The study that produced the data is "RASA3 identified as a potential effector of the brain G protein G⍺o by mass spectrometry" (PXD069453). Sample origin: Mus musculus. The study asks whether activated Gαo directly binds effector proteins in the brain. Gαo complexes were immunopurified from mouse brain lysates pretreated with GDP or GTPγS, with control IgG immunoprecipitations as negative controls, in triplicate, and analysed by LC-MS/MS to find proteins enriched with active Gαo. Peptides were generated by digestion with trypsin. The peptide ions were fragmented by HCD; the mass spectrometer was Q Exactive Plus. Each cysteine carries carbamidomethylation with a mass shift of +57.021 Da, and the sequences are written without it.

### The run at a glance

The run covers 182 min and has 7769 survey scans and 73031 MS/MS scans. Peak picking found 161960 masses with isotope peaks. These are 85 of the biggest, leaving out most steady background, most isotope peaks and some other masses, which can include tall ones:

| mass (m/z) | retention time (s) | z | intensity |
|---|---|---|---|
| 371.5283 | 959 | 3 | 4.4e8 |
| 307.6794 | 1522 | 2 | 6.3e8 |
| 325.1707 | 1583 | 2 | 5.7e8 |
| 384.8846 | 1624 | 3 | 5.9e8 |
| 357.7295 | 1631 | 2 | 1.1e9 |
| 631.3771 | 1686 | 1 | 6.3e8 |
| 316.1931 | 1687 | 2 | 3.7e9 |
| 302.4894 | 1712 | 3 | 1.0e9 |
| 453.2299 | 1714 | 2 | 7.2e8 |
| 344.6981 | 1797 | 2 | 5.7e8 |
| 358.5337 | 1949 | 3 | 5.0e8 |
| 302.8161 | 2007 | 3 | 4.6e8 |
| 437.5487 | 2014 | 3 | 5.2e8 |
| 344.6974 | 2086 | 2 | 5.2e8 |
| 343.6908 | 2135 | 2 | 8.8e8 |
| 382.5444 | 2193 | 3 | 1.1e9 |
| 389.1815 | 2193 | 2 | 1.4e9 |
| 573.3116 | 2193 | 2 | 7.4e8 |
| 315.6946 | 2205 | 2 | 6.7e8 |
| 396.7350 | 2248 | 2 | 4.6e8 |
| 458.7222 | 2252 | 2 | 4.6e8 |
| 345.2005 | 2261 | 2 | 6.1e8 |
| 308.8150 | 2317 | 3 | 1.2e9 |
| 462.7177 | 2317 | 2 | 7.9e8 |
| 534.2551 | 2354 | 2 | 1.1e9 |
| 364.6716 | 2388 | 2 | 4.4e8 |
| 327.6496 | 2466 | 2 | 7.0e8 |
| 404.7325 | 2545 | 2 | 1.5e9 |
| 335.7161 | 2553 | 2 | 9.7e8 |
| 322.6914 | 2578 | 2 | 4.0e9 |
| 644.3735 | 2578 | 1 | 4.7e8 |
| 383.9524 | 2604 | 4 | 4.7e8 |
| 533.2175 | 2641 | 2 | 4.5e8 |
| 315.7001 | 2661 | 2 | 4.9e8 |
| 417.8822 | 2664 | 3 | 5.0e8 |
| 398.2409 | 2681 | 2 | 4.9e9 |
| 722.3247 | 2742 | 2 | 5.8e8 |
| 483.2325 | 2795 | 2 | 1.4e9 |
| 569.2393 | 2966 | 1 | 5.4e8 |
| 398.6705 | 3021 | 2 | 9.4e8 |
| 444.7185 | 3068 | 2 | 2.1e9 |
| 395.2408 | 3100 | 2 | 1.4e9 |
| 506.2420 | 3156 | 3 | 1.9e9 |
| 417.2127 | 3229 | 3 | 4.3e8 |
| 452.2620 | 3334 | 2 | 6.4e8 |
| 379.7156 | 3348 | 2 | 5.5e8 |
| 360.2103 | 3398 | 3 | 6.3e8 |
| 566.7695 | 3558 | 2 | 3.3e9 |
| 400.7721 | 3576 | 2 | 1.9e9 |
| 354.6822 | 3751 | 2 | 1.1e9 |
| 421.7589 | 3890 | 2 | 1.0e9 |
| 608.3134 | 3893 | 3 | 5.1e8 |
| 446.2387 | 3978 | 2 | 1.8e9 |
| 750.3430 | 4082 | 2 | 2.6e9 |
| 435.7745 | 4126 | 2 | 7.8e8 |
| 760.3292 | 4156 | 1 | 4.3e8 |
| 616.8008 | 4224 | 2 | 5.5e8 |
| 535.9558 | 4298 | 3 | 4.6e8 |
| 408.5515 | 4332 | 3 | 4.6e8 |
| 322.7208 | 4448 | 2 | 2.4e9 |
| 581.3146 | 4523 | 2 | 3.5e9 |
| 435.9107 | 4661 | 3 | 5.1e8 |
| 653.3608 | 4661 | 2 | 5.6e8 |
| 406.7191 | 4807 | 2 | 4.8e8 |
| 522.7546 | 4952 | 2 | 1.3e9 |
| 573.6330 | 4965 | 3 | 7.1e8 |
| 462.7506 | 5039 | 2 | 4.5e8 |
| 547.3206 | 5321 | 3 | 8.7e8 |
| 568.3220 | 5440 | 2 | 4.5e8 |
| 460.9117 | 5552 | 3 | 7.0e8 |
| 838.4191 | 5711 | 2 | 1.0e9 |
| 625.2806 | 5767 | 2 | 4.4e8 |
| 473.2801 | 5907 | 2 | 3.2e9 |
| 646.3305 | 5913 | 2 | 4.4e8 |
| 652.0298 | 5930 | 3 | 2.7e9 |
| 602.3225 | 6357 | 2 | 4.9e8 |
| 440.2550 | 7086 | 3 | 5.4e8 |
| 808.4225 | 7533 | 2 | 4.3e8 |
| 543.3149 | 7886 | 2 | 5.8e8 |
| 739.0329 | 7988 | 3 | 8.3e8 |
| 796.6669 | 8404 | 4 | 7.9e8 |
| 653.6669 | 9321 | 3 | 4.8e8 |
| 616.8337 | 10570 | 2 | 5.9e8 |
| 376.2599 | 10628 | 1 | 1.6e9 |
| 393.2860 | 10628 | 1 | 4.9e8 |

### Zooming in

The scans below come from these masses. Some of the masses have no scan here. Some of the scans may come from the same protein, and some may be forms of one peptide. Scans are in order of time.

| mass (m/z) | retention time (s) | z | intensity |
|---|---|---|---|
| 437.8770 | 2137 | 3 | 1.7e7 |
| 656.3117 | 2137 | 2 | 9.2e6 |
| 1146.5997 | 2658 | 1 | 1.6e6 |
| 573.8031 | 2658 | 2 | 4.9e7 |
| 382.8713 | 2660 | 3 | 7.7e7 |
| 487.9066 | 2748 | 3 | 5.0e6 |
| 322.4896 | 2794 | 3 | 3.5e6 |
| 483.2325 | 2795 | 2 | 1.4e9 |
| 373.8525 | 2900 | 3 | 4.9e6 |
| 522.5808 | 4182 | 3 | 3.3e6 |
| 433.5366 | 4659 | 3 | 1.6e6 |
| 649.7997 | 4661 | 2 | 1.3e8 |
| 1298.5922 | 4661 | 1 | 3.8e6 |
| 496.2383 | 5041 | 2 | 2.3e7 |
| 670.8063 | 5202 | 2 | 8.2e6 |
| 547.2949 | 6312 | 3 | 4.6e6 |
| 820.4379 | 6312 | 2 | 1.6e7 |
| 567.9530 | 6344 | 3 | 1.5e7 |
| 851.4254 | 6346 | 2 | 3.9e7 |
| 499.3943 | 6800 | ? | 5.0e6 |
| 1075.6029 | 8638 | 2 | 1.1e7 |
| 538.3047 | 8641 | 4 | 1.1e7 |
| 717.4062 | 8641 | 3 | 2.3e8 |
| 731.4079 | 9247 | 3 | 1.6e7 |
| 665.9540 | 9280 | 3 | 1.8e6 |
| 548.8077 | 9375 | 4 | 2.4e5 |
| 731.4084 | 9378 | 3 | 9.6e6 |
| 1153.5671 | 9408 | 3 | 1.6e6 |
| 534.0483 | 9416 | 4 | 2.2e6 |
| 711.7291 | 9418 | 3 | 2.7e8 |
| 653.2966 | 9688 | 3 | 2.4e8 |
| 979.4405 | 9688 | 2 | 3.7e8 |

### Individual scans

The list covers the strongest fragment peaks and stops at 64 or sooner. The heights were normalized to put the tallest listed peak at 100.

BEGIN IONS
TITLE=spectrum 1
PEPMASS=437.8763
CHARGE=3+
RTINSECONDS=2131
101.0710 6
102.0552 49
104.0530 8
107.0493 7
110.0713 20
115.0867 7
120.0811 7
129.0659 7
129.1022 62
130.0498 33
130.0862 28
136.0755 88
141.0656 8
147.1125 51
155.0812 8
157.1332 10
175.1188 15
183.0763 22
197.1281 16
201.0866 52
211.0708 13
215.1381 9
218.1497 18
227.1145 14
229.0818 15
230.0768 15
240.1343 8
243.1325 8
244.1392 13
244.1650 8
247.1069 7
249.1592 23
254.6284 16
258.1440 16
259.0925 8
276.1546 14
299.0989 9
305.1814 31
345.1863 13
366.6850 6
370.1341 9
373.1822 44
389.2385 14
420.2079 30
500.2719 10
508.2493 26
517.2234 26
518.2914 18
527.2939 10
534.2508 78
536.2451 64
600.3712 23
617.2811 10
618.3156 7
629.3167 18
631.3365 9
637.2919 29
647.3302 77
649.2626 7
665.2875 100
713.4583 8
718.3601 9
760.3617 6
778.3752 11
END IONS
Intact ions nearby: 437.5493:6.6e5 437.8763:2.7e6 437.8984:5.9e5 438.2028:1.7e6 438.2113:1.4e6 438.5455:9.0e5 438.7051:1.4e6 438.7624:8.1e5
Putative peptide: SREYQ[Deamidated]LNDSAK [confident]
From: Guanine nucleotide-binding protein G(o) subunit alpha (Gnao1, P18872)
Interpreted peaks: b5 = 665.29, imm(Y) = 136.08, y5 = 534.25, y6 = 647.33, b4 = 536.25, y1-H2O = 129.10, y1 = 147.11, imm(E) = 102.06, b3 = 373.18, y3 = 305.18, y4 = 420.21, a5 = 637.29, y1-NH3 = 130.09, y5-NH3 = 517.22, a4 = 508.25, y2 = 218.15, internal ND = 230.08, b2-NH3 = 227.11, a3 = 345.19, b2 = 244.14, b6 = 778.38, internal Q[Deamidated]L-CO = 215.14, internal Q[Deamidated]L = 243.13, b6-H2O = 760.36

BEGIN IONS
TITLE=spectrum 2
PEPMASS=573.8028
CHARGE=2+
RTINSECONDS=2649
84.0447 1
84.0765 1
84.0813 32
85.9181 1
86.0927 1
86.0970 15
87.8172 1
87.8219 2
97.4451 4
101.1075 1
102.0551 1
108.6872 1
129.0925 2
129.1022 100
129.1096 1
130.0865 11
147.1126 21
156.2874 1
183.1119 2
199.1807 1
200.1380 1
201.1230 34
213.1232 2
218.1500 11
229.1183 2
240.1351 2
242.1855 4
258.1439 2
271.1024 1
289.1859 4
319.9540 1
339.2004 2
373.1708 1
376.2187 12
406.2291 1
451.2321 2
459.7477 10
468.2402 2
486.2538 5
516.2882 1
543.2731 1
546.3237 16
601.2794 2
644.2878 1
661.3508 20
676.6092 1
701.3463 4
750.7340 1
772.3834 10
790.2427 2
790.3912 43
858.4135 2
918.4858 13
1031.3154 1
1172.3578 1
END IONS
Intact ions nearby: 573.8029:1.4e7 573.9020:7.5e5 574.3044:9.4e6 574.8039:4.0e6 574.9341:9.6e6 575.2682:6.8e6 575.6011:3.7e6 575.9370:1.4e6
Putative peptide: N[Deamidated]LKEDGISAAK [confident]
From: Guanine nucleotide-binding protein G(o) subunit alpha (Gnao1, P18872)
Interpreted peaks: y1-H2O = 129.10, y8 = 790.39, a2 = 201.12, imm(K-NH3) = 84.08, y1 = 147.11, y7 = 661.35, y6 = 546.32, imm(L/I) = 86.10, y9 = 918.49, y4 = 376.22, y1-NH3 = 130.09, y2 = 218.15, y8-H2O = 772.38, y9++ = 459.75, b4 = 486.25, y3 = 289.19, internal LK = 242.19, b4-H2O = 468.24, internal KE = 258.14, b5 = 601.28, y9-NH3++ = 451.23, b2 = 229.12, b3-H2O = 339.20, internal KE-H2O = 240.14, b8 = 858.41, y10++ = 516.29, imm(K) = 101.11, imm(E-H2O) = 84.04, imm(E) = 102.06, internal KED = 373.17, y2-H2O = 200.14

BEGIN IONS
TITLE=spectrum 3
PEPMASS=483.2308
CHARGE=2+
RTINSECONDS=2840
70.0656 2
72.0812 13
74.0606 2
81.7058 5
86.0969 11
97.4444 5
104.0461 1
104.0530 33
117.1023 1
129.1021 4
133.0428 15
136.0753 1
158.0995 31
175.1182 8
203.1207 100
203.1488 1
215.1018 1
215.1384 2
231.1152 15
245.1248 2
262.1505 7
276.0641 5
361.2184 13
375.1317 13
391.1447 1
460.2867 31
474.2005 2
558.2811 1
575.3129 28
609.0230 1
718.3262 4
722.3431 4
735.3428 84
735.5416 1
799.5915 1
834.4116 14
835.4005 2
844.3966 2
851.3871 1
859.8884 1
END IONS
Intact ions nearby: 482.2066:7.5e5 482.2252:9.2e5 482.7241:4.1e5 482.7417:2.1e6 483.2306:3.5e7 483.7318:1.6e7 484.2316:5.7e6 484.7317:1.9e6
Putative peptide: MVCDVVSR [confident]
From: Guanine nucleotide-binding protein G(o) subunit alpha (Gnao1, P18872)
Interpreted peaks: a2 = 203.12, y6 = 735.34, imm(M) = 104.05, y4 = 460.29, y5 = 575.31, imm(C(cam)) = 133.04, b2 = 231.12, y7 = 834.41, y3 = 361.22, imm(V) = 72.08, internal VCD = 375.13, y1 = 175.12, y2 = 262.15, internal CD = 276.06, internal VCDV = 474.20, y2-NH3 = 245.12, b3 = 391.14, y5-NH3 = 558.28, internal DV = 215.10

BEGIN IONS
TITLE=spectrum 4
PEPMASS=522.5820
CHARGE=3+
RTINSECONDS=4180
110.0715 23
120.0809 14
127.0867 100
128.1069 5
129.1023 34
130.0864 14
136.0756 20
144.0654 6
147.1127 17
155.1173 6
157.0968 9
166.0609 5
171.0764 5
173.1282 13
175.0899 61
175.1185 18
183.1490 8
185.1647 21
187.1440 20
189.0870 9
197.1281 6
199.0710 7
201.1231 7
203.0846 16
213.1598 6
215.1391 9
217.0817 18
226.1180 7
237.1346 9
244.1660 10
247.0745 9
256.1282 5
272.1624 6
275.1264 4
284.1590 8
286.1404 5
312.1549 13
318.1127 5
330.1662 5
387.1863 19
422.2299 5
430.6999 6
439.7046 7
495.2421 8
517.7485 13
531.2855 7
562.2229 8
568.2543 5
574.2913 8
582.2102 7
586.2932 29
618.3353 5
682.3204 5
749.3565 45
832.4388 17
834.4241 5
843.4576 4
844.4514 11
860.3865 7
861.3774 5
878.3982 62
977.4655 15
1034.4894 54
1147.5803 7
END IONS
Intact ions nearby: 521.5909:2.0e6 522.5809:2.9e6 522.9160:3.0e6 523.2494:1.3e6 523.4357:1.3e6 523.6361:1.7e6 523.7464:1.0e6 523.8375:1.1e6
Putative peptide: AMDTLGVEYGD[Dehydrated]KER [possible]; alternatively AMDTLGVEYGDKE[Dehydrated]R [unlikely]
Positional isomers that this scan does not fully resolve.
From: Guanine nucleotide-binding protein G(o) subunit alpha (Gnao1, P18872)
Interpreted peaks for the leading candidate: y7 = 878.40, a2 = 175.09, y9 = 1034.49, y6 = 749.36, internal GV-CO = 129.10, y5 = 586.29, imm(Y) = 136.08, internal TL-CO = 187.14, internal DTLG = 387.19, internal DT = 217.08, y1 = 175.12, b2 = 203.08, y8 = 977.47, y9++ = 517.75, internal DTL-H2O = 312.15, internal DT-CO = 189.09, internal TL = 215.14, internal GV = 157.10, internal MD = 247.07, y10++ = 574.29, y7++ = 439.70, y7-H2O = 860.39, internal DT-H2O = 199.07, y10 = 1147.58, internal D[Dehydrated]K = 226.12, internal TL-H2O = 197.13, y7-H2O++ = 430.70, internal TLG = 272.16, b3 = 318.11, y12++ = 682.32, y7-NH3 = 861.38, internal DTL = 330.17, internal GVE = 286.14

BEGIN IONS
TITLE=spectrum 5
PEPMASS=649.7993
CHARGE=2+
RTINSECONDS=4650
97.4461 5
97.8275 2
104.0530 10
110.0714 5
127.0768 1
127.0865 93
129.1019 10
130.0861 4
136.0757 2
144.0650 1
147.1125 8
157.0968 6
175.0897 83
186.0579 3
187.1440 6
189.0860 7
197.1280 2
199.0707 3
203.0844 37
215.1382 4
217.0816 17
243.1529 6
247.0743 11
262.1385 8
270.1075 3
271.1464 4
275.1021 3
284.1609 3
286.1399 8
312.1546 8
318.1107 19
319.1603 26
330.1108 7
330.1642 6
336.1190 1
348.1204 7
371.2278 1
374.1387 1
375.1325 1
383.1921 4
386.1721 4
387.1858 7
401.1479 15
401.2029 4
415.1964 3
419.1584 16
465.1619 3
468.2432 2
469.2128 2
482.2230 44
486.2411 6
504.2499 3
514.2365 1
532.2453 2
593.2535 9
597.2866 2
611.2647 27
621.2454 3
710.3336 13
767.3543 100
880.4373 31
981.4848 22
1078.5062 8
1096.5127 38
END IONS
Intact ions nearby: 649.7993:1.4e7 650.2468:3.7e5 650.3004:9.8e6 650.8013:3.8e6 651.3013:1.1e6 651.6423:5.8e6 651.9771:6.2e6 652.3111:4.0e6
Putative peptide: AMDTLGVEYGDK [confident]
From: Guanine nucleotide-binding protein G(o) subunit alpha (Gnao1, P18872)
Interpreted peaks: y7 = 767.35, a2 = 175.09, y4 = 482.22, y10 = 1096.51, b2 = 203.08, y8 = 880.44, y5 = 611.26, y3 = 319.16, y9 = 981.48, b3 = 318.11, internal DT = 217.08, b4 = 419.16, b4-H2O = 401.15, y6 = 710.33, internal MD = 247.07, y1-H2O = 129.10, imm(M) = 104.05, y5-H2O = 593.25, y1 = 147.11, y10-H2O = 1078.51, internal GVE = 286.14, y2 = 262.14, internal DTL-H2O = 312.15, internal MDT = 348.12, internal DTLG = 387.19, internal DT-CO = 189.09, internal MDT-H2O = 330.11, internal DTL = 330.16, internal TL-CO = 187.14, internal GV = 157.10, y1-NH3 = 130.09, internal TL = 215.14, internal DT-H2O = 199.07, a5 = 504.25, internal EYGD = 465.16, b5 = 532.25, imm(Y) = 136.08, internal TL-H2O = 197.13, b5-H2O = 514.24, internal YGD = 336.12, internal TLGV = 371.23

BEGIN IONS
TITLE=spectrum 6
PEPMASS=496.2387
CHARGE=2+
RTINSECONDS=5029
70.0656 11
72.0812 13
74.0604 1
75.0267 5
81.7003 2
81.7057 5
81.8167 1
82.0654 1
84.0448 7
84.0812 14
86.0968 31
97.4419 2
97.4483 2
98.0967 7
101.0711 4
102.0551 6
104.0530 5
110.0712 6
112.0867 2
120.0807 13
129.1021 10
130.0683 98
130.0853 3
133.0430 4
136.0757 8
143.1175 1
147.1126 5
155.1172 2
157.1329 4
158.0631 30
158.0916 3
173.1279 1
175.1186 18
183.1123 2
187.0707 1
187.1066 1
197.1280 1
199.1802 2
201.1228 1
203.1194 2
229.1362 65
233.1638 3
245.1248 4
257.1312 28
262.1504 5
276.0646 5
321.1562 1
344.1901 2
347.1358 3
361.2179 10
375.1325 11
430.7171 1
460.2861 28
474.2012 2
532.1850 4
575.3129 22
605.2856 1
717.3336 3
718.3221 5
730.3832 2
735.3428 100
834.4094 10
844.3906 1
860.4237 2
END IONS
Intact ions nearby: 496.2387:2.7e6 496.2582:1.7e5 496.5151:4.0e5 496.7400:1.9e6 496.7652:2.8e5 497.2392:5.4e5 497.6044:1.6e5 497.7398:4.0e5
Against scan 3, this peptide measures about 26.02 Da heavier. Recurring here: that scan's y1, y2, y3, y4, y5, y6 and y7. Shifted by that mass: that scan's b2 to 257.13.
Putative peptide: [Delta:H(2)C(2)]-MVCDVVSR [probable]
From: Guanine nucleotide-binding protein G(o) subunit alpha (Gnao1, P18872)
Interpreted peaks: y6 = 735.34, a1 = 130.07, a2 = 229.14, b1 = 158.06, b2 = 257.13, y4 = 460.29, y5 = 575.31, y1 = 175.12, imm(V) = 72.08, internal VCD = 375.13, y7 = 834.41, y3 = 361.22, y2 = 262.15, imm(M) = 104.05, internal CD = 276.06, y6-NH3 = 718.32, b4 = 532.19, imm(C(cam)) = 133.04, y2-NH3 = 245.12, y6-H2O = 717.33, y1-NH3 = 158.09, internal VCDV = 474.20, y3-NH3 = 344.19, imm(R-NH3) = 112.09, internal VS = 187.11

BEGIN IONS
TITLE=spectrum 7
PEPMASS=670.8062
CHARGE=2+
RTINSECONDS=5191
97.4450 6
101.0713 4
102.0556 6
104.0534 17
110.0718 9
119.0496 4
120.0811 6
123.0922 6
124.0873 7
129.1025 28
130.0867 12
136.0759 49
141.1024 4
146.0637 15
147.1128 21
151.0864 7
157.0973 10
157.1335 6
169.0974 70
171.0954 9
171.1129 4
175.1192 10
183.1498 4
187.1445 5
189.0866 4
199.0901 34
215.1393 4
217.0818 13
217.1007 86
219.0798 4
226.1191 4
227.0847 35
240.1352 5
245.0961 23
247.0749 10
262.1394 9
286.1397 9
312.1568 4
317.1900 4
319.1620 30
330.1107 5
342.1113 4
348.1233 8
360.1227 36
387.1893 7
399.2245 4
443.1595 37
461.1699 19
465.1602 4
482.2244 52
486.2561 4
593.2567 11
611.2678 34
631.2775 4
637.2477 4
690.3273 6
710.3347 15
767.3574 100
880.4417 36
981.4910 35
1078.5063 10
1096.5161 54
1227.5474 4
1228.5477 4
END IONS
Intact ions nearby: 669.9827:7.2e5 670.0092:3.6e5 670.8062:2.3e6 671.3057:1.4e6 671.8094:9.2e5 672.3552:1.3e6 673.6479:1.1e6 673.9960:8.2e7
Compared with scan 5, this peptide measures about 42.01 Da heavier. Recurring here: that scan's y3, y4, y5, y6, y7, y8, y9 and y10. Shifted by that mass: that scan's b2 to 245.10, b3 to 360.12, b4 to 461.17.
Putative peptide: [Acetyl]-AMDTLGVEYGDK [probable]
From: Guanine nucleotide-binding protein G(o) subunit alpha (Gnao1, P18872)
Interpreted peaks: y7 = 767.36, a2 = 217.10, y10 = 1096.52, y4 = 482.22, imm(Y) = 136.08, b4-H2O = 443.16, y8 = 880.44, b3 = 360.12, y9 = 981.49, b2-H2O = 227.08, y5 = 611.27, y3 = 319.16, y1-H2O = 129.10, b2 = 245.10, y1 = 147.11, b4 = 461.17, imm(M) = 104.05, y6 = 710.33, internal DT = 217.08, y1-NH3 = 130.09, y5-H2O = 593.26, internal MD = 247.07, internal GV = 157.10, y10-H2O = 1078.51, y2 = 262.14, internal GVE = 286.14, internal MDT = 348.12, internal DTLG = 387.19, imm(E) = 102.06, internal MDT-H2O = 330.11, internal TL-CO = 187.14, b3-H2O = 342.11, internal DT-CO = 189.09, internal MD-CO = 219.08, internal TL = 215.14, internal LG = 171.11, internal EYGD = 465.16, y11 = 1227.55, y11 isotope = 1228.55, internal LGVE = 399.22, b6 = 631.28

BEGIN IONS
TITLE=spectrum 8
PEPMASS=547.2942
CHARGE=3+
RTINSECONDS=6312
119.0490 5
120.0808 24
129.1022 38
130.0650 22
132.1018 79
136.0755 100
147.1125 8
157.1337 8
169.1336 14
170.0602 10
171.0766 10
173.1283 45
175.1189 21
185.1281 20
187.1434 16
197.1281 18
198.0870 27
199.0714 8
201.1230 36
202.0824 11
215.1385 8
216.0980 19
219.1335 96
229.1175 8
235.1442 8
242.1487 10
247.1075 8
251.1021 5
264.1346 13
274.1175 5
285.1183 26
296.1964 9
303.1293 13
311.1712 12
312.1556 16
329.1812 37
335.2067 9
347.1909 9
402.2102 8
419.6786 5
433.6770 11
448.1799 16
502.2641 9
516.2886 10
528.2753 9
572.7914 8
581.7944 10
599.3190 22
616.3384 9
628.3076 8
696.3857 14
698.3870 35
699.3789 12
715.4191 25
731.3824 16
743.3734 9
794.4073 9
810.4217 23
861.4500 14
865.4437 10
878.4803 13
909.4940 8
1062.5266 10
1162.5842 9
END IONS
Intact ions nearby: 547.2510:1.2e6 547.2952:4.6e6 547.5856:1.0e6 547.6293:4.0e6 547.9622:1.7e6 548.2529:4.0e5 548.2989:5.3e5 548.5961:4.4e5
Putative peptide: QYKPVVYSNTIQSL [probable]
From: Guanine nucleotide-binding protein G(o) subunit alpha (Gnao1, P18872)
Interpreted peaks: imm(Y) = 136.08, y2 = 219.13, y1 = 132.10, y3-H2O = 329.18, y2-H2O = 201.12, b6-NH3 = 698.39, internal NT-H2O = 198.09, internal SNT-H2O = 285.12, b6 = 715.42, b5-NH3 = 599.32, internal NT = 216.10, internal PV = 197.13, internal TI-CO = 187.14, b7-NH3 = 861.45, internal PV-CO = 169.13, b7 = 878.48, internal SNT = 303.13, a2 = 264.13, internal SN = 202.08, b9-NH3 = 1062.53, b10-H2O++ = 581.79, internal IQ = 242.15, y3 = 347.19, b10-H2O = 1162.58, b5 = 616.34, internal PVV = 296.20, b3-H2O = 402.21, internal TI = 215.14, b2-H2O = 274.12, internal YS = 251.10

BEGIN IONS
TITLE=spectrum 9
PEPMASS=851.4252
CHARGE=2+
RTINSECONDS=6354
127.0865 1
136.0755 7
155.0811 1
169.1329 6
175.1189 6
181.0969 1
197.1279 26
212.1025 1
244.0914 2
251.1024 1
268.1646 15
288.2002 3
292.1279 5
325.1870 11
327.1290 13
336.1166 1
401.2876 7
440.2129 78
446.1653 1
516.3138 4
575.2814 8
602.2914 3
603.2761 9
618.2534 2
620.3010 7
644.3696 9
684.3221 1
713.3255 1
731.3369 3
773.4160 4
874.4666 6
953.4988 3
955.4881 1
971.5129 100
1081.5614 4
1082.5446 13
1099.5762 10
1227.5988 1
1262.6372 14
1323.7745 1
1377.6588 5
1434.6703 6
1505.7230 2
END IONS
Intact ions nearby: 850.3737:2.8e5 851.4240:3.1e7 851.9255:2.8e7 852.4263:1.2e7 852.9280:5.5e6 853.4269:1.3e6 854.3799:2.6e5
Putative peptide: [Delta:H(2)C(2)]-IGAGDYQPTEQDILR [probable]
From: Guanine nucleotide-binding protein G(o) subunit alpha (Gnao1, P18872)
Interpreted peaks: y8 = 971.51, b5 = 440.21, b2 = 197.13, b3 = 268.16, y10 = 1262.64, y9-NH3 = 1082.54, b4 = 325.19, y9 = 1099.58, b6 = 603.28, y5 = 644.37, a6 = 575.28, y3 = 401.29, imm(Y) = 136.08, a2 = 169.13, y7 = 874.47, y1 = 175.12, y12 = 1434.67, internal YQ = 292.13, y11 = 1377.66, y4 = 516.31, y6 = 773.42, y9-H2O = 1081.56, b7 = 731.34, y8-H2O = 953.50, y2 = 288.20, y13 = 1505.72, internal QD = 244.09, internal PTEQDI = 684.32, internal GDY = 336.12, b7-H2O = 713.33

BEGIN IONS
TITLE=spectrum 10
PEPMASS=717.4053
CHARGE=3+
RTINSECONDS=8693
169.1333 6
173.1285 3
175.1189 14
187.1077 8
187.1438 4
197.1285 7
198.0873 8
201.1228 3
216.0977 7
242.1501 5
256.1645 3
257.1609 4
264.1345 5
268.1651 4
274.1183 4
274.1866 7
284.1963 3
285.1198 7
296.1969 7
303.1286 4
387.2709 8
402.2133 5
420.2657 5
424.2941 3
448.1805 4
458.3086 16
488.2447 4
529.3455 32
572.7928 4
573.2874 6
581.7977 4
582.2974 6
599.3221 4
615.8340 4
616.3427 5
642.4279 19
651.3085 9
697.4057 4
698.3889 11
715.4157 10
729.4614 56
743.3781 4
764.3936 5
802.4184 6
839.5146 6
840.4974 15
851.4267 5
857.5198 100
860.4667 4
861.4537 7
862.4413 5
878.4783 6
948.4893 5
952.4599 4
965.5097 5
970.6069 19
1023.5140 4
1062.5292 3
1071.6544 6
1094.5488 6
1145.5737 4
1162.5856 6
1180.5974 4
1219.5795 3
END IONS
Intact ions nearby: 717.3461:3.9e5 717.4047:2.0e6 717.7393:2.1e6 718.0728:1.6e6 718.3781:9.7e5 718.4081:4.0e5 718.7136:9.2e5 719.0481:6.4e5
Against scan 8, the neutral mass is about 510.33 Da heavier. Shared peaks include scan 8's b5, b6 and b7. Moved by the same mass: that scan's y1 to 642.43 (y6 here), y2 to 729.46 (y7 here), y3 to 857.52 (y8 here).
Putative peptide: QYKPVVYSNTIQSLAAIVR [confident]
From: Guanine nucleotide-binding protein G(o) subunit alpha (Gnao1, P18872)
Interpreted peaks: y8 = 857.52, y7 = 729.46, y5 = 529.35, y6 = 642.43, y9 = 970.61, y4 = 458.31, y8-NH3 = 840.50, y1 = 175.12, b6-NH3 = 698.39, b6 = 715.42, internal NT-H2O = 198.09, y3 = 387.27, y2 = 274.19, internal SNT-H2O = 285.12, internal PV = 197.13, b7-NH3 = 861.45, internal PVV = 296.20, internal NT = 216.10, y8-H2O = 839.51, y10 = 1071.65, b10-H2O = 1162.59, b14-H2O++ = 802.42, b10-H2O++ isotope = 582.30, internal PV-CO = 169.13, b7 = 878.48, b5 = 616.34, b3-H2O = 402.21, internal IQ = 242.15, b8 = 965.51, a2 = 264.13, b8-NH3 = 948.49, b10-H2O++ = 581.80, b2-H2O = 274.12, b5-NH3 = 599.32, b10 = 1180.60, b7-H2O = 860.47, y2-NH3 = 257.16, internal SNT = 303.13, b6-H2O = 697.41, internal SL = 201.12, internal KPVV = 424.29, internal LAA = 256.16, internal AIV = 284.20, b9-NH3 = 1062.53, internal SL-CO = 173.13

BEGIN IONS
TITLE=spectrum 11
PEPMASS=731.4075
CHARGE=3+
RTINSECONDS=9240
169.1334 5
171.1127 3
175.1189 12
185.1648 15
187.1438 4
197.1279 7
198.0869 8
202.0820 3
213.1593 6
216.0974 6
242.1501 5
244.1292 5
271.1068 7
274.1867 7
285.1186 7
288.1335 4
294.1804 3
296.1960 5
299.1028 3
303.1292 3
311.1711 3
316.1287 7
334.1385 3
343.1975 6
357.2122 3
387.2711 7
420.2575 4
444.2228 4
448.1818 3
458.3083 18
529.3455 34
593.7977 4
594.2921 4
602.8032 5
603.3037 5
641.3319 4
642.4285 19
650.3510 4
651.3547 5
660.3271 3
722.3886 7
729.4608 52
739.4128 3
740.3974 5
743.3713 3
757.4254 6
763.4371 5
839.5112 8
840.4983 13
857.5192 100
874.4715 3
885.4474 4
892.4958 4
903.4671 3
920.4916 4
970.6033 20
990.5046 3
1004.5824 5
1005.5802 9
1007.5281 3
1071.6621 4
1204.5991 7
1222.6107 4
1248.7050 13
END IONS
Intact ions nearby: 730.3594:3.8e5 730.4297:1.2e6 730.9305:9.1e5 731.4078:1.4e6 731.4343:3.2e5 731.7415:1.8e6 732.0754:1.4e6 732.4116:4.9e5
Compared with scan 10, this peptide measures about 42.01 Da heavier. Shared peaks include scan 10's y2, y3, y4, y5, y6, y7, y8 and y9. Shifted by that mass: that scan's b6 to 757.43, b7 to 920.49, b8 to 1007.53, b10 to 1222.61.
Putative peptide: [Acetyl]-QYKPVVYSNTIQSLAAIVR [likely]
From: Guanine nucleotide-binding protein G(o) subunit alpha (Gnao1, P18872), if the peptide is right
Interpreted peaks: y8 = 857.52, y7 = 729.46, y5 = 529.35, y9 = 970.60, y6 = 642.43, y4 = 458.31, internal IV-CO = 185.16, y8-NH3 = 840.50, y1 = 175.12, y8-H2O = 839.51, internal NT-H2O = 198.09, internal SNT-H2O = 285.12, b2-H2O = 316.13, y3 = 387.27, y2 = 274.19, b10-H2O = 1204.60, internal PV = 197.13, internal IV = 213.16, internal TIQ = 343.20, b6 = 757.43, internal NT = 216.10, b10-H2O++ isotope = 603.30, b6-NH3 = 740.40, internal PV-CO = 169.13, b10-H2O++ = 602.80, internal PVV = 296.20, internal IQ = 242.15, b10 = 1222.61, y8-H2O++ = 420.26, b5-NH3 = 641.33, b7 = 920.49, b3-H2O = 444.22, a7 = 892.50, b8 = 1007.53, b2 = 334.14, internal SN = 202.08, b16++ = 903.47, b6-H2O = 739.41, internal SNT = 303.13

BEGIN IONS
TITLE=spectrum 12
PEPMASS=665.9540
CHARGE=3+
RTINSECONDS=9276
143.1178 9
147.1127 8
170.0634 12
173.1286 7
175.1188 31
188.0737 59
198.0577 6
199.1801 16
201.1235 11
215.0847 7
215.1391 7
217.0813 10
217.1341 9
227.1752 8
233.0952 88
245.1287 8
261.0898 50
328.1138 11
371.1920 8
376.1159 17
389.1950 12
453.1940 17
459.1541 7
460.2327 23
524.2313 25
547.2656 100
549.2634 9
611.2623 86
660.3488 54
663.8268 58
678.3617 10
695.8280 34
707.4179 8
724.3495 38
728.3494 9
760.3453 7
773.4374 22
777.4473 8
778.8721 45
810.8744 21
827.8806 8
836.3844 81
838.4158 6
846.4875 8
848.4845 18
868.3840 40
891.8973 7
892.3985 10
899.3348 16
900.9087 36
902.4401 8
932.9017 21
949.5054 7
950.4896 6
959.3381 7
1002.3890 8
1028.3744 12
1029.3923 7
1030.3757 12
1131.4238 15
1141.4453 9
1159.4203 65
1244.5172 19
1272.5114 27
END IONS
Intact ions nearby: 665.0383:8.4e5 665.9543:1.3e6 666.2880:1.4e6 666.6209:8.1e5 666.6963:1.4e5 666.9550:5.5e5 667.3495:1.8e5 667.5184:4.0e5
Putative peptide: MEDTEPFSAELLSAMM[Oxidation]R with a sodium ion in place of a proton (+21.982 Da); the site is not settled [possible]; alternatively MEDTEPFSAELLSAM[Oxidation]MR, carrying a sodium ion in place of a proton (+21.982 Da) at an undetermined site [possible]
Positional isomers that this scan does not fully resolve.
From: Guanine nucleotide-binding protein G(o) subunit alpha (Gnao1, P18872)
Interpreted peaks for the leading candidate: y5-CH4SO = 547.27, a2 = 233.10, y5 = 611.26, y15-CH4SO++ = 836.38, b10 = 1159.42, y6-CH4SO = 660.35, b2 = 261.09, y14-CH4SO++ = 778.87, y15++ = 868.38, y6 = 724.35, y16-CH4SO++ = 900.91, y1 = 175.12, b11 = 1272.51, y4 = 524.23, y4-CH4SO = 460.23, y7-CH4SO = 773.44, y16++ = 932.90, y14++ = 810.87, a11 = 1244.52, b3 = 376.12, y3 = 453.19, a10 = 1131.42, y3-CH4SO = 389.20, b9 = 1030.38, y13-CH4SO++ = 728.35, a9 = 1002.39, y13++ = 760.35, b4-H2O = 459.15, b8 = 959.34

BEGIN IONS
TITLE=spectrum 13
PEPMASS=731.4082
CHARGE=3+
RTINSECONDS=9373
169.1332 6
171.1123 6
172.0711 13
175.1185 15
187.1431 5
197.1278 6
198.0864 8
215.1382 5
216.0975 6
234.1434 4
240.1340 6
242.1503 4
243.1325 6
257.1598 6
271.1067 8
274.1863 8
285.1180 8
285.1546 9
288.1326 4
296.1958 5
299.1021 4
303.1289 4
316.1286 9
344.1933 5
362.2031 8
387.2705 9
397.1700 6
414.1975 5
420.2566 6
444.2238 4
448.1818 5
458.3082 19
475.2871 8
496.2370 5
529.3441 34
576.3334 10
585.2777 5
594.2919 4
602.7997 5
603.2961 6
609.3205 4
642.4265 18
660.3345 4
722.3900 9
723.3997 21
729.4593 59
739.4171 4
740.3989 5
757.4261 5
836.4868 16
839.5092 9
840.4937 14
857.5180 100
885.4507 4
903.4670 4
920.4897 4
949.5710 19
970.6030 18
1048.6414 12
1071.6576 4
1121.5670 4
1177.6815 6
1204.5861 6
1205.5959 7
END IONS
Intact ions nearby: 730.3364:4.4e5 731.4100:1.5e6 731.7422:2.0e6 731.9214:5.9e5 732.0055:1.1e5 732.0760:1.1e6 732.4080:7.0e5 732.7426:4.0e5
Relative to scan 10, the neutral mass is about 42.01 Da heavier. The peaks in common include that scan's y3, y4, y5, y6, y7, y8, y9 and y10. Moved by the same mass: scan 10's b6 to 757.43, b7 to 920.49.
Putative peptide: [Acetyl]-QYKPVVYSNTIQSLAAIVR [likely]
From: Guanine nucleotide-binding protein G(o) subunit alpha (Gnao1, P18872), if the peptide is right
Interpreted peaks: y8 = 857.52, y7 = 729.46, y5 = 529.34, y4 = 458.31, y9 = 970.60, y6 = 642.43, y1 = 175.12, y8-NH3 = 840.49, b2-H2O = 316.13, y8-H2O = 839.51, y3 = 387.27, internal SNT-H2O = 285.12, internal NT-H2O = 198.09, y2 = 274.19, b10-H2O isotope = 1205.60, internal PV-CO = 169.13, internal PV = 197.13, b10-H2O = 1204.59, y8-H2O++ = 420.26, y2-NH3 = 257.16, b10-NH3++ = 603.30, internal NT = 216.10, b6 = 757.43, internal TI-CO = 187.14, b6-NH3 = 740.40, b10-H2O++ = 602.80, internal TI = 215.14, internal PVV = 296.20, y10 = 1071.66, b6-H2O = 739.42, internal IQ = 242.15, internal SNT = 303.13, b7 = 920.49, b3-H2O = 444.22, b16++ = 903.47, b9 = 1121.57, internal PVVYSN = 660.33

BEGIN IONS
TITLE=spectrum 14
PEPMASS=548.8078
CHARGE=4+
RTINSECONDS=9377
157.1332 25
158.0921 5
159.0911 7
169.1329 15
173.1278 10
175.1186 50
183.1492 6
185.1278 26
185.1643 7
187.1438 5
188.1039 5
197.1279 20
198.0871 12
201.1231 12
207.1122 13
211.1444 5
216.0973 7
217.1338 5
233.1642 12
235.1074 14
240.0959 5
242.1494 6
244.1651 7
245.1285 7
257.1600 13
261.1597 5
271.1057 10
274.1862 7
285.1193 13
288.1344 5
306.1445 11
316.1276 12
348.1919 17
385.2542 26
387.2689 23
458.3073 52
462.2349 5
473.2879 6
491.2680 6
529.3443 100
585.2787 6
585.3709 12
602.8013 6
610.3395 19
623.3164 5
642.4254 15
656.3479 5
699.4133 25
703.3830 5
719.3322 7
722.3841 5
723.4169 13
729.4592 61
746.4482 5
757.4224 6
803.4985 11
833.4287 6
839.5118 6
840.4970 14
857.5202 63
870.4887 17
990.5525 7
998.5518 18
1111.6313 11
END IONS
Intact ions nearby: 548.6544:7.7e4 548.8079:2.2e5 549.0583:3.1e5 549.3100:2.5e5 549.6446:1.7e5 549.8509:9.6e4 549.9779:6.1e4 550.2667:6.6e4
Against scan 10, this peptide measures about 42.01 Da heavier. The peaks in common include that scan's y1, y2, y3, y4, y5, y6, y7 and y8. Moved by the same mass: scan 10's b6 to 757.42.
Putative peptide: [Acetyl]-QYKPVVYSNTIQSLAAIVR [probable]
From: Guanine nucleotide-binding protein G(o) subunit alpha (Gnao1, P18872)
Interpreted peaks: y5 = 529.34, y8 = 857.52, y7 = 729.46, y4 = 458.31, y1 = 175.12, internal LA = 185.13, internal LA-CO = 157.13, y3 = 387.27, internal PV = 197.13, y6 = 642.43, internal PV-CO = 169.13, y8-NH3 = 840.50, y2-NH3 = 257.16, internal NT-H2O = 198.09, internal SL = 201.12, b2-H2O = 316.13, a2 = 306.14, internal SL-CO = 173.13, y2 = 274.19, internal NT = 216.10, y8-H2O = 839.51, b6 = 757.42, b10-H2O++ = 602.80, internal IQ = 242.15, internal NT-CO = 188.10, y1-NH3 = 158.09, b3 = 462.23

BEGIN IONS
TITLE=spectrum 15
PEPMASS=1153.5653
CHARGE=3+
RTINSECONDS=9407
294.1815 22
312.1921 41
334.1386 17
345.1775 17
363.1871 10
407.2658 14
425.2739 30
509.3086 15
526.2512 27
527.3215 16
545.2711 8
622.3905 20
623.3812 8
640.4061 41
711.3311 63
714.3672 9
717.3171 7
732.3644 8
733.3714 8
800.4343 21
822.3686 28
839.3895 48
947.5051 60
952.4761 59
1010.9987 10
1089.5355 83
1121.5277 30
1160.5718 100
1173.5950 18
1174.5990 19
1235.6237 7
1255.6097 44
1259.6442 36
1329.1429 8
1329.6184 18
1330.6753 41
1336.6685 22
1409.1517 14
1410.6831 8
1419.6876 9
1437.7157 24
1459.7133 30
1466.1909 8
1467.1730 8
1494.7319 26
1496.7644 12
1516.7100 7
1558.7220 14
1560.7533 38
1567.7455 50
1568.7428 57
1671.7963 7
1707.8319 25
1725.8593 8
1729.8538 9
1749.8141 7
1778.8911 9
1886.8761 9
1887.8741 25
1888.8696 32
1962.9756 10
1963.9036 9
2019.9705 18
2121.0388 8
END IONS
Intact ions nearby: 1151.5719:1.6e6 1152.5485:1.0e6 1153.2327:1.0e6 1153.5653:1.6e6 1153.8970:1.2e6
Putative peptide: KSPLTICFPEYTGPSAFTEAVAHIQGQYESK selected as M+2 [confident]
From: a variant or close relative of Guanine nucleotide-binding protein G(o) subunit alpha (Gnao1, P18872)
Interpreted peaks: y10 = 1160.57, y9 = 1089.54, y6 = 711.33, b8 = 947.51, y8 = 952.48, y7 = 839.39, y23++ = 1255.61, b6 = 640.41, b6-NH3++ = 312.19, y12 = 1330.68, y14 = 1560.75, y11 = 1259.64, y13 = 1459.71, internal PLTI = 425.27, y7-NH3 = 822.37, y4 = 526.25, b13 = 1494.73, y15 = 1707.83, b12 = 1437.72, b11 = 1336.67, b7 = 800.43, b6-H2O = 622.39, b10 isotope = 1174.60, y19 = 2019.97, b10 = 1173.60, y3-H2O = 345.18, b5 = 527.32, b5-H2O = 509.31, y25++ = 1409.15, y18 = 1962.98, y3 = 363.19, y16 = 1778.89, b12-H2O = 1419.69, b6-NH3 = 623.38, y24++ = 1329.14, y9++ = 545.27, y20 = 2121.04

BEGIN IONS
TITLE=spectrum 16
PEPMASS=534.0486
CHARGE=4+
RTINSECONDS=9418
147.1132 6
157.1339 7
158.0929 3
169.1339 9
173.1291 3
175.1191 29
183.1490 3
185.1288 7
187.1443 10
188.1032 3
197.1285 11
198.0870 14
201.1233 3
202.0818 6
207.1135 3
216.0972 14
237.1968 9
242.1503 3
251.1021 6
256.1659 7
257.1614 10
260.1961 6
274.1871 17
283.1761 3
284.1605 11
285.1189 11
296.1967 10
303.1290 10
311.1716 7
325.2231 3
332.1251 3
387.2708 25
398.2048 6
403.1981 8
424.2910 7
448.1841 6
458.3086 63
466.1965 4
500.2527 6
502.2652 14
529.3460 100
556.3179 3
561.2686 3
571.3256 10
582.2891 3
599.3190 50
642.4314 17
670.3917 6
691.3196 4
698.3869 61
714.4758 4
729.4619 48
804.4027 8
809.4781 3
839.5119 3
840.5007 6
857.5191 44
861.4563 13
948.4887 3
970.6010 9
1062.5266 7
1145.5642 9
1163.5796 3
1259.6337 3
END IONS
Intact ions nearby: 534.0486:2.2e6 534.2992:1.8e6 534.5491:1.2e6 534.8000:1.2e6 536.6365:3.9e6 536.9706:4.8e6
Against scan 10, the neutral mass is about 17.03 Da lighter. The peaks in common include that scan's y2, y3, y4, y5, y6, y7, y8 and y9. Shifted by that mass: that scan's b5 to 599.32, b6 to 698.39, b7 to 861.46, b8 to 948.49, b10 to 1163.58.
Putative peptide: [Gln->pyro-Glu]-QYKPVVYSNTIQSLAAIVR [confident]
From: Guanine nucleotide-binding protein G(o) subunit alpha (Gnao1, P18872)
Interpreted peaks: y5 = 529.35, y4 = 458.31, b6 = 698.39, b5 = 599.32, y7 = 729.46, y8 = 857.52, y1 = 175.12, y3 = 387.27, y6 = 642.43, y2 = 274.19, internal NT = 216.10, internal NT-H2O = 198.09, b7 = 861.46, internal PV = 197.13, internal SNT-H2O = 285.12, internal PVV = 296.20, internal SNT = 303.13, y2-NH3 = 257.16, a5 = 571.33, b10-H2O = 1145.56, internal PV-CO = 169.13, y9 = 970.60, b3 = 403.20, b9 = 1062.53, internal LA-CO = 157.13, internal LAA = 256.17, internal KPVV = 424.29, internal LA = 185.13, y8-NH3 = 840.50, internal SN = 202.08, a6 = 670.39, internal YS = 251.10, b4 = 500.25, internal YSNT = 466.20, internal KPV = 325.22, internal IQ = 242.15, y1-NH3 = 158.09, y8-H2O = 839.51, internal SL-CO = 173.13, b10 = 1163.58, internal NT-CO = 188.10, b11-NH3 = 1259.63, b10++ = 582.29, b8 = 948.49, internal SL = 201.12

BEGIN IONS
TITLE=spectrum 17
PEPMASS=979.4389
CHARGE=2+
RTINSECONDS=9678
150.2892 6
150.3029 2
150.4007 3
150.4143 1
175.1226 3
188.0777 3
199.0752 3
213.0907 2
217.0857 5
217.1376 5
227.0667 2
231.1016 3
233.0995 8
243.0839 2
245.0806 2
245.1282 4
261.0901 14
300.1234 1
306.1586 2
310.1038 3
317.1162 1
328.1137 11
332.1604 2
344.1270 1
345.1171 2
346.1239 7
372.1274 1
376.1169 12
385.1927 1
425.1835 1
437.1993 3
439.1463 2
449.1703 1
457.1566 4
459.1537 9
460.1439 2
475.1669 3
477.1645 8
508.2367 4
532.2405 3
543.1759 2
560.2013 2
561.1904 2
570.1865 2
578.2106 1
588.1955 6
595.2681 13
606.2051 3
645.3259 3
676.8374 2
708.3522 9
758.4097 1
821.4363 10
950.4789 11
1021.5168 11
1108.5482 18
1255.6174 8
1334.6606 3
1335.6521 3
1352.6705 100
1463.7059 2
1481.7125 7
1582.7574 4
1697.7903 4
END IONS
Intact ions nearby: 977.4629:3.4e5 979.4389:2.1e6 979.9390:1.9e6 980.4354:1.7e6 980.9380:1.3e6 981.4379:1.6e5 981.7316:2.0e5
Putative peptide: MEDTEPFSAELLSAMMR [confident]
From: Guanine nucleotide-binding protein G(o) subunit alpha (Gnao1, P18872)
Interpreted peaks: y12 = 1352.67, y10 = 1108.55, b2 = 261.09, y5 = 595.27, b3 = 376.12, y9 = 1021.52, internal EDT-H2O = 328.11, y8 = 950.48, y7 = 821.44, b4-H2O = 459.15, y6 = 708.35, b4 = 477.16, y11 = 1255.62, y13 = 1481.71, internal EDT = 346.12, b5-H2O = 588.20, y4 = 508.24, y14 = 1582.76, y15 = 1697.79, internal PF = 245.13, b5 = 606.21, internal PFSAE = 532.24, y3 = 437.20, internal EDTE = 475.17, internal PFSAEL = 645.33, y12-NH3 = 1335.65, y12-H2O = 1334.66, y2 = 306.16, internal PFS = 332.16, y12++ = 676.84, y13-H2O = 1463.71, a4 = 449.17, a5 = 578.21

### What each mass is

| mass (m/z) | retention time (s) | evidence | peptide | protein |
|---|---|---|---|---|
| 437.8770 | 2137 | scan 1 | SREYQ[Deamidated]LNDSAK | Gnao1 |
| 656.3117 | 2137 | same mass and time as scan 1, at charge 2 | SREYQ[Deamidated]LNDSAK | Gnao1 |
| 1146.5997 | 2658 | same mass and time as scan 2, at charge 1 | N[Deamidated]LKEDGISAAK | Gnao1 |
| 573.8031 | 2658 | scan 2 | N[Deamidated]LKEDGISAAK | Gnao1 |
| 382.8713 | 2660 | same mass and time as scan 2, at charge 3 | N[Deamidated]LKEDGISAAK | Gnao1 |
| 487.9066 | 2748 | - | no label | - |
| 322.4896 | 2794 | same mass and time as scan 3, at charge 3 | MVCDVVSR | Gnao1 |
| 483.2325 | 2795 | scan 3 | MVCDVVSR | Gnao1 |
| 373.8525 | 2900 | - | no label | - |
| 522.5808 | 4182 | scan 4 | AMDTLGVEYGD[Dehydrated]KER (site uncertain) | Gnao1 |
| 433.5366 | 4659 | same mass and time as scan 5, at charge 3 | AMDTLGVEYGDK | Gnao1 |
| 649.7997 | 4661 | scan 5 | AMDTLGVEYGDK | Gnao1 |
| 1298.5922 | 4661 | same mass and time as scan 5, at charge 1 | AMDTLGVEYGDK | Gnao1 |
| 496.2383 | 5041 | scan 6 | [Delta:H(2)C(2)]-MVCDVVSR | Gnao1 |
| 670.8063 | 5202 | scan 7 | [Acetyl]-AMDTLGVEYGDK | Gnao1 |
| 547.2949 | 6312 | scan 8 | QYKPVVYSNTIQSL | Gnao1 |
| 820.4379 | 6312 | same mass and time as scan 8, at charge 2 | QYKPVVYSNTIQSL | Gnao1 |
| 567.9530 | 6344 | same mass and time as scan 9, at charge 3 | [Delta:H(2)C(2)]-IGAGDYQPTEQDILR | Gnao1 |
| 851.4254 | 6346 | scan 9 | [Delta:H(2)C(2)]-IGAGDYQPTEQDILR | Gnao1 |
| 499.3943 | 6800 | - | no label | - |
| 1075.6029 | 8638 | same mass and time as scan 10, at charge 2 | QYKPVVYSNTIQSLAAIVR | Gnao1 |
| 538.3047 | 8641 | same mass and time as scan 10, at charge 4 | QYKPVVYSNTIQSLAAIVR | Gnao1 |
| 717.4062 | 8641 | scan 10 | QYKPVVYSNTIQSLAAIVR | Gnao1 |
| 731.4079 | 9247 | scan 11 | [Acetyl]-QYKPVVYSNTIQSLAAIVR (uncertain) | Gnao1, if the peptide is right |
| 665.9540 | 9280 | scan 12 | MEDTEPFSAELLSAMM[Oxidation]R and a sodium ion in place of a proton (+21.982 Da), position not fixed by the fragments (site uncertain) | Gnao1 |
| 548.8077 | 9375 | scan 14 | [Acetyl]-QYKPVVYSNTIQSLAAIVR | Gnao1 |
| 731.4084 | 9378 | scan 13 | [Acetyl]-QYKPVVYSNTIQSLAAIVR (uncertain) | Gnao1, if the peptide is right |
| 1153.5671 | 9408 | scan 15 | KSPLTICFPEYTGPSAFTEAVAHIQGQYESK selected as M+2 | a variant or close relative of Gnao1 |
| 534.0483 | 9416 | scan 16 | [Gln->pyro-Glu]-QYKPVVYSNTIQSLAAIVR | Gnao1 |
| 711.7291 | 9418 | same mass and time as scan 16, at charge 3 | [Gln->pyro-Glu]-QYKPVVYSNTIQSLAAIVR | Gnao1 |
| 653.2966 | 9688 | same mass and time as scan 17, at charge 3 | MEDTEPFSAELLSAMMR | Gnao1 |
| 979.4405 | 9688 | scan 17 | MEDTEPFSAELLSAMMR | Gnao1 |

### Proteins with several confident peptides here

- Scans 1, 2, 3, 4, 5, 6, 7, 8, 9, 10, 12, 14, 15, 16 and 17: 10 peptides of Guanine nucleotide-binding protein G(o) subunit alpha (Gnao1, P18872) or of its close relatives. Scans 11 and 13 may belong here too.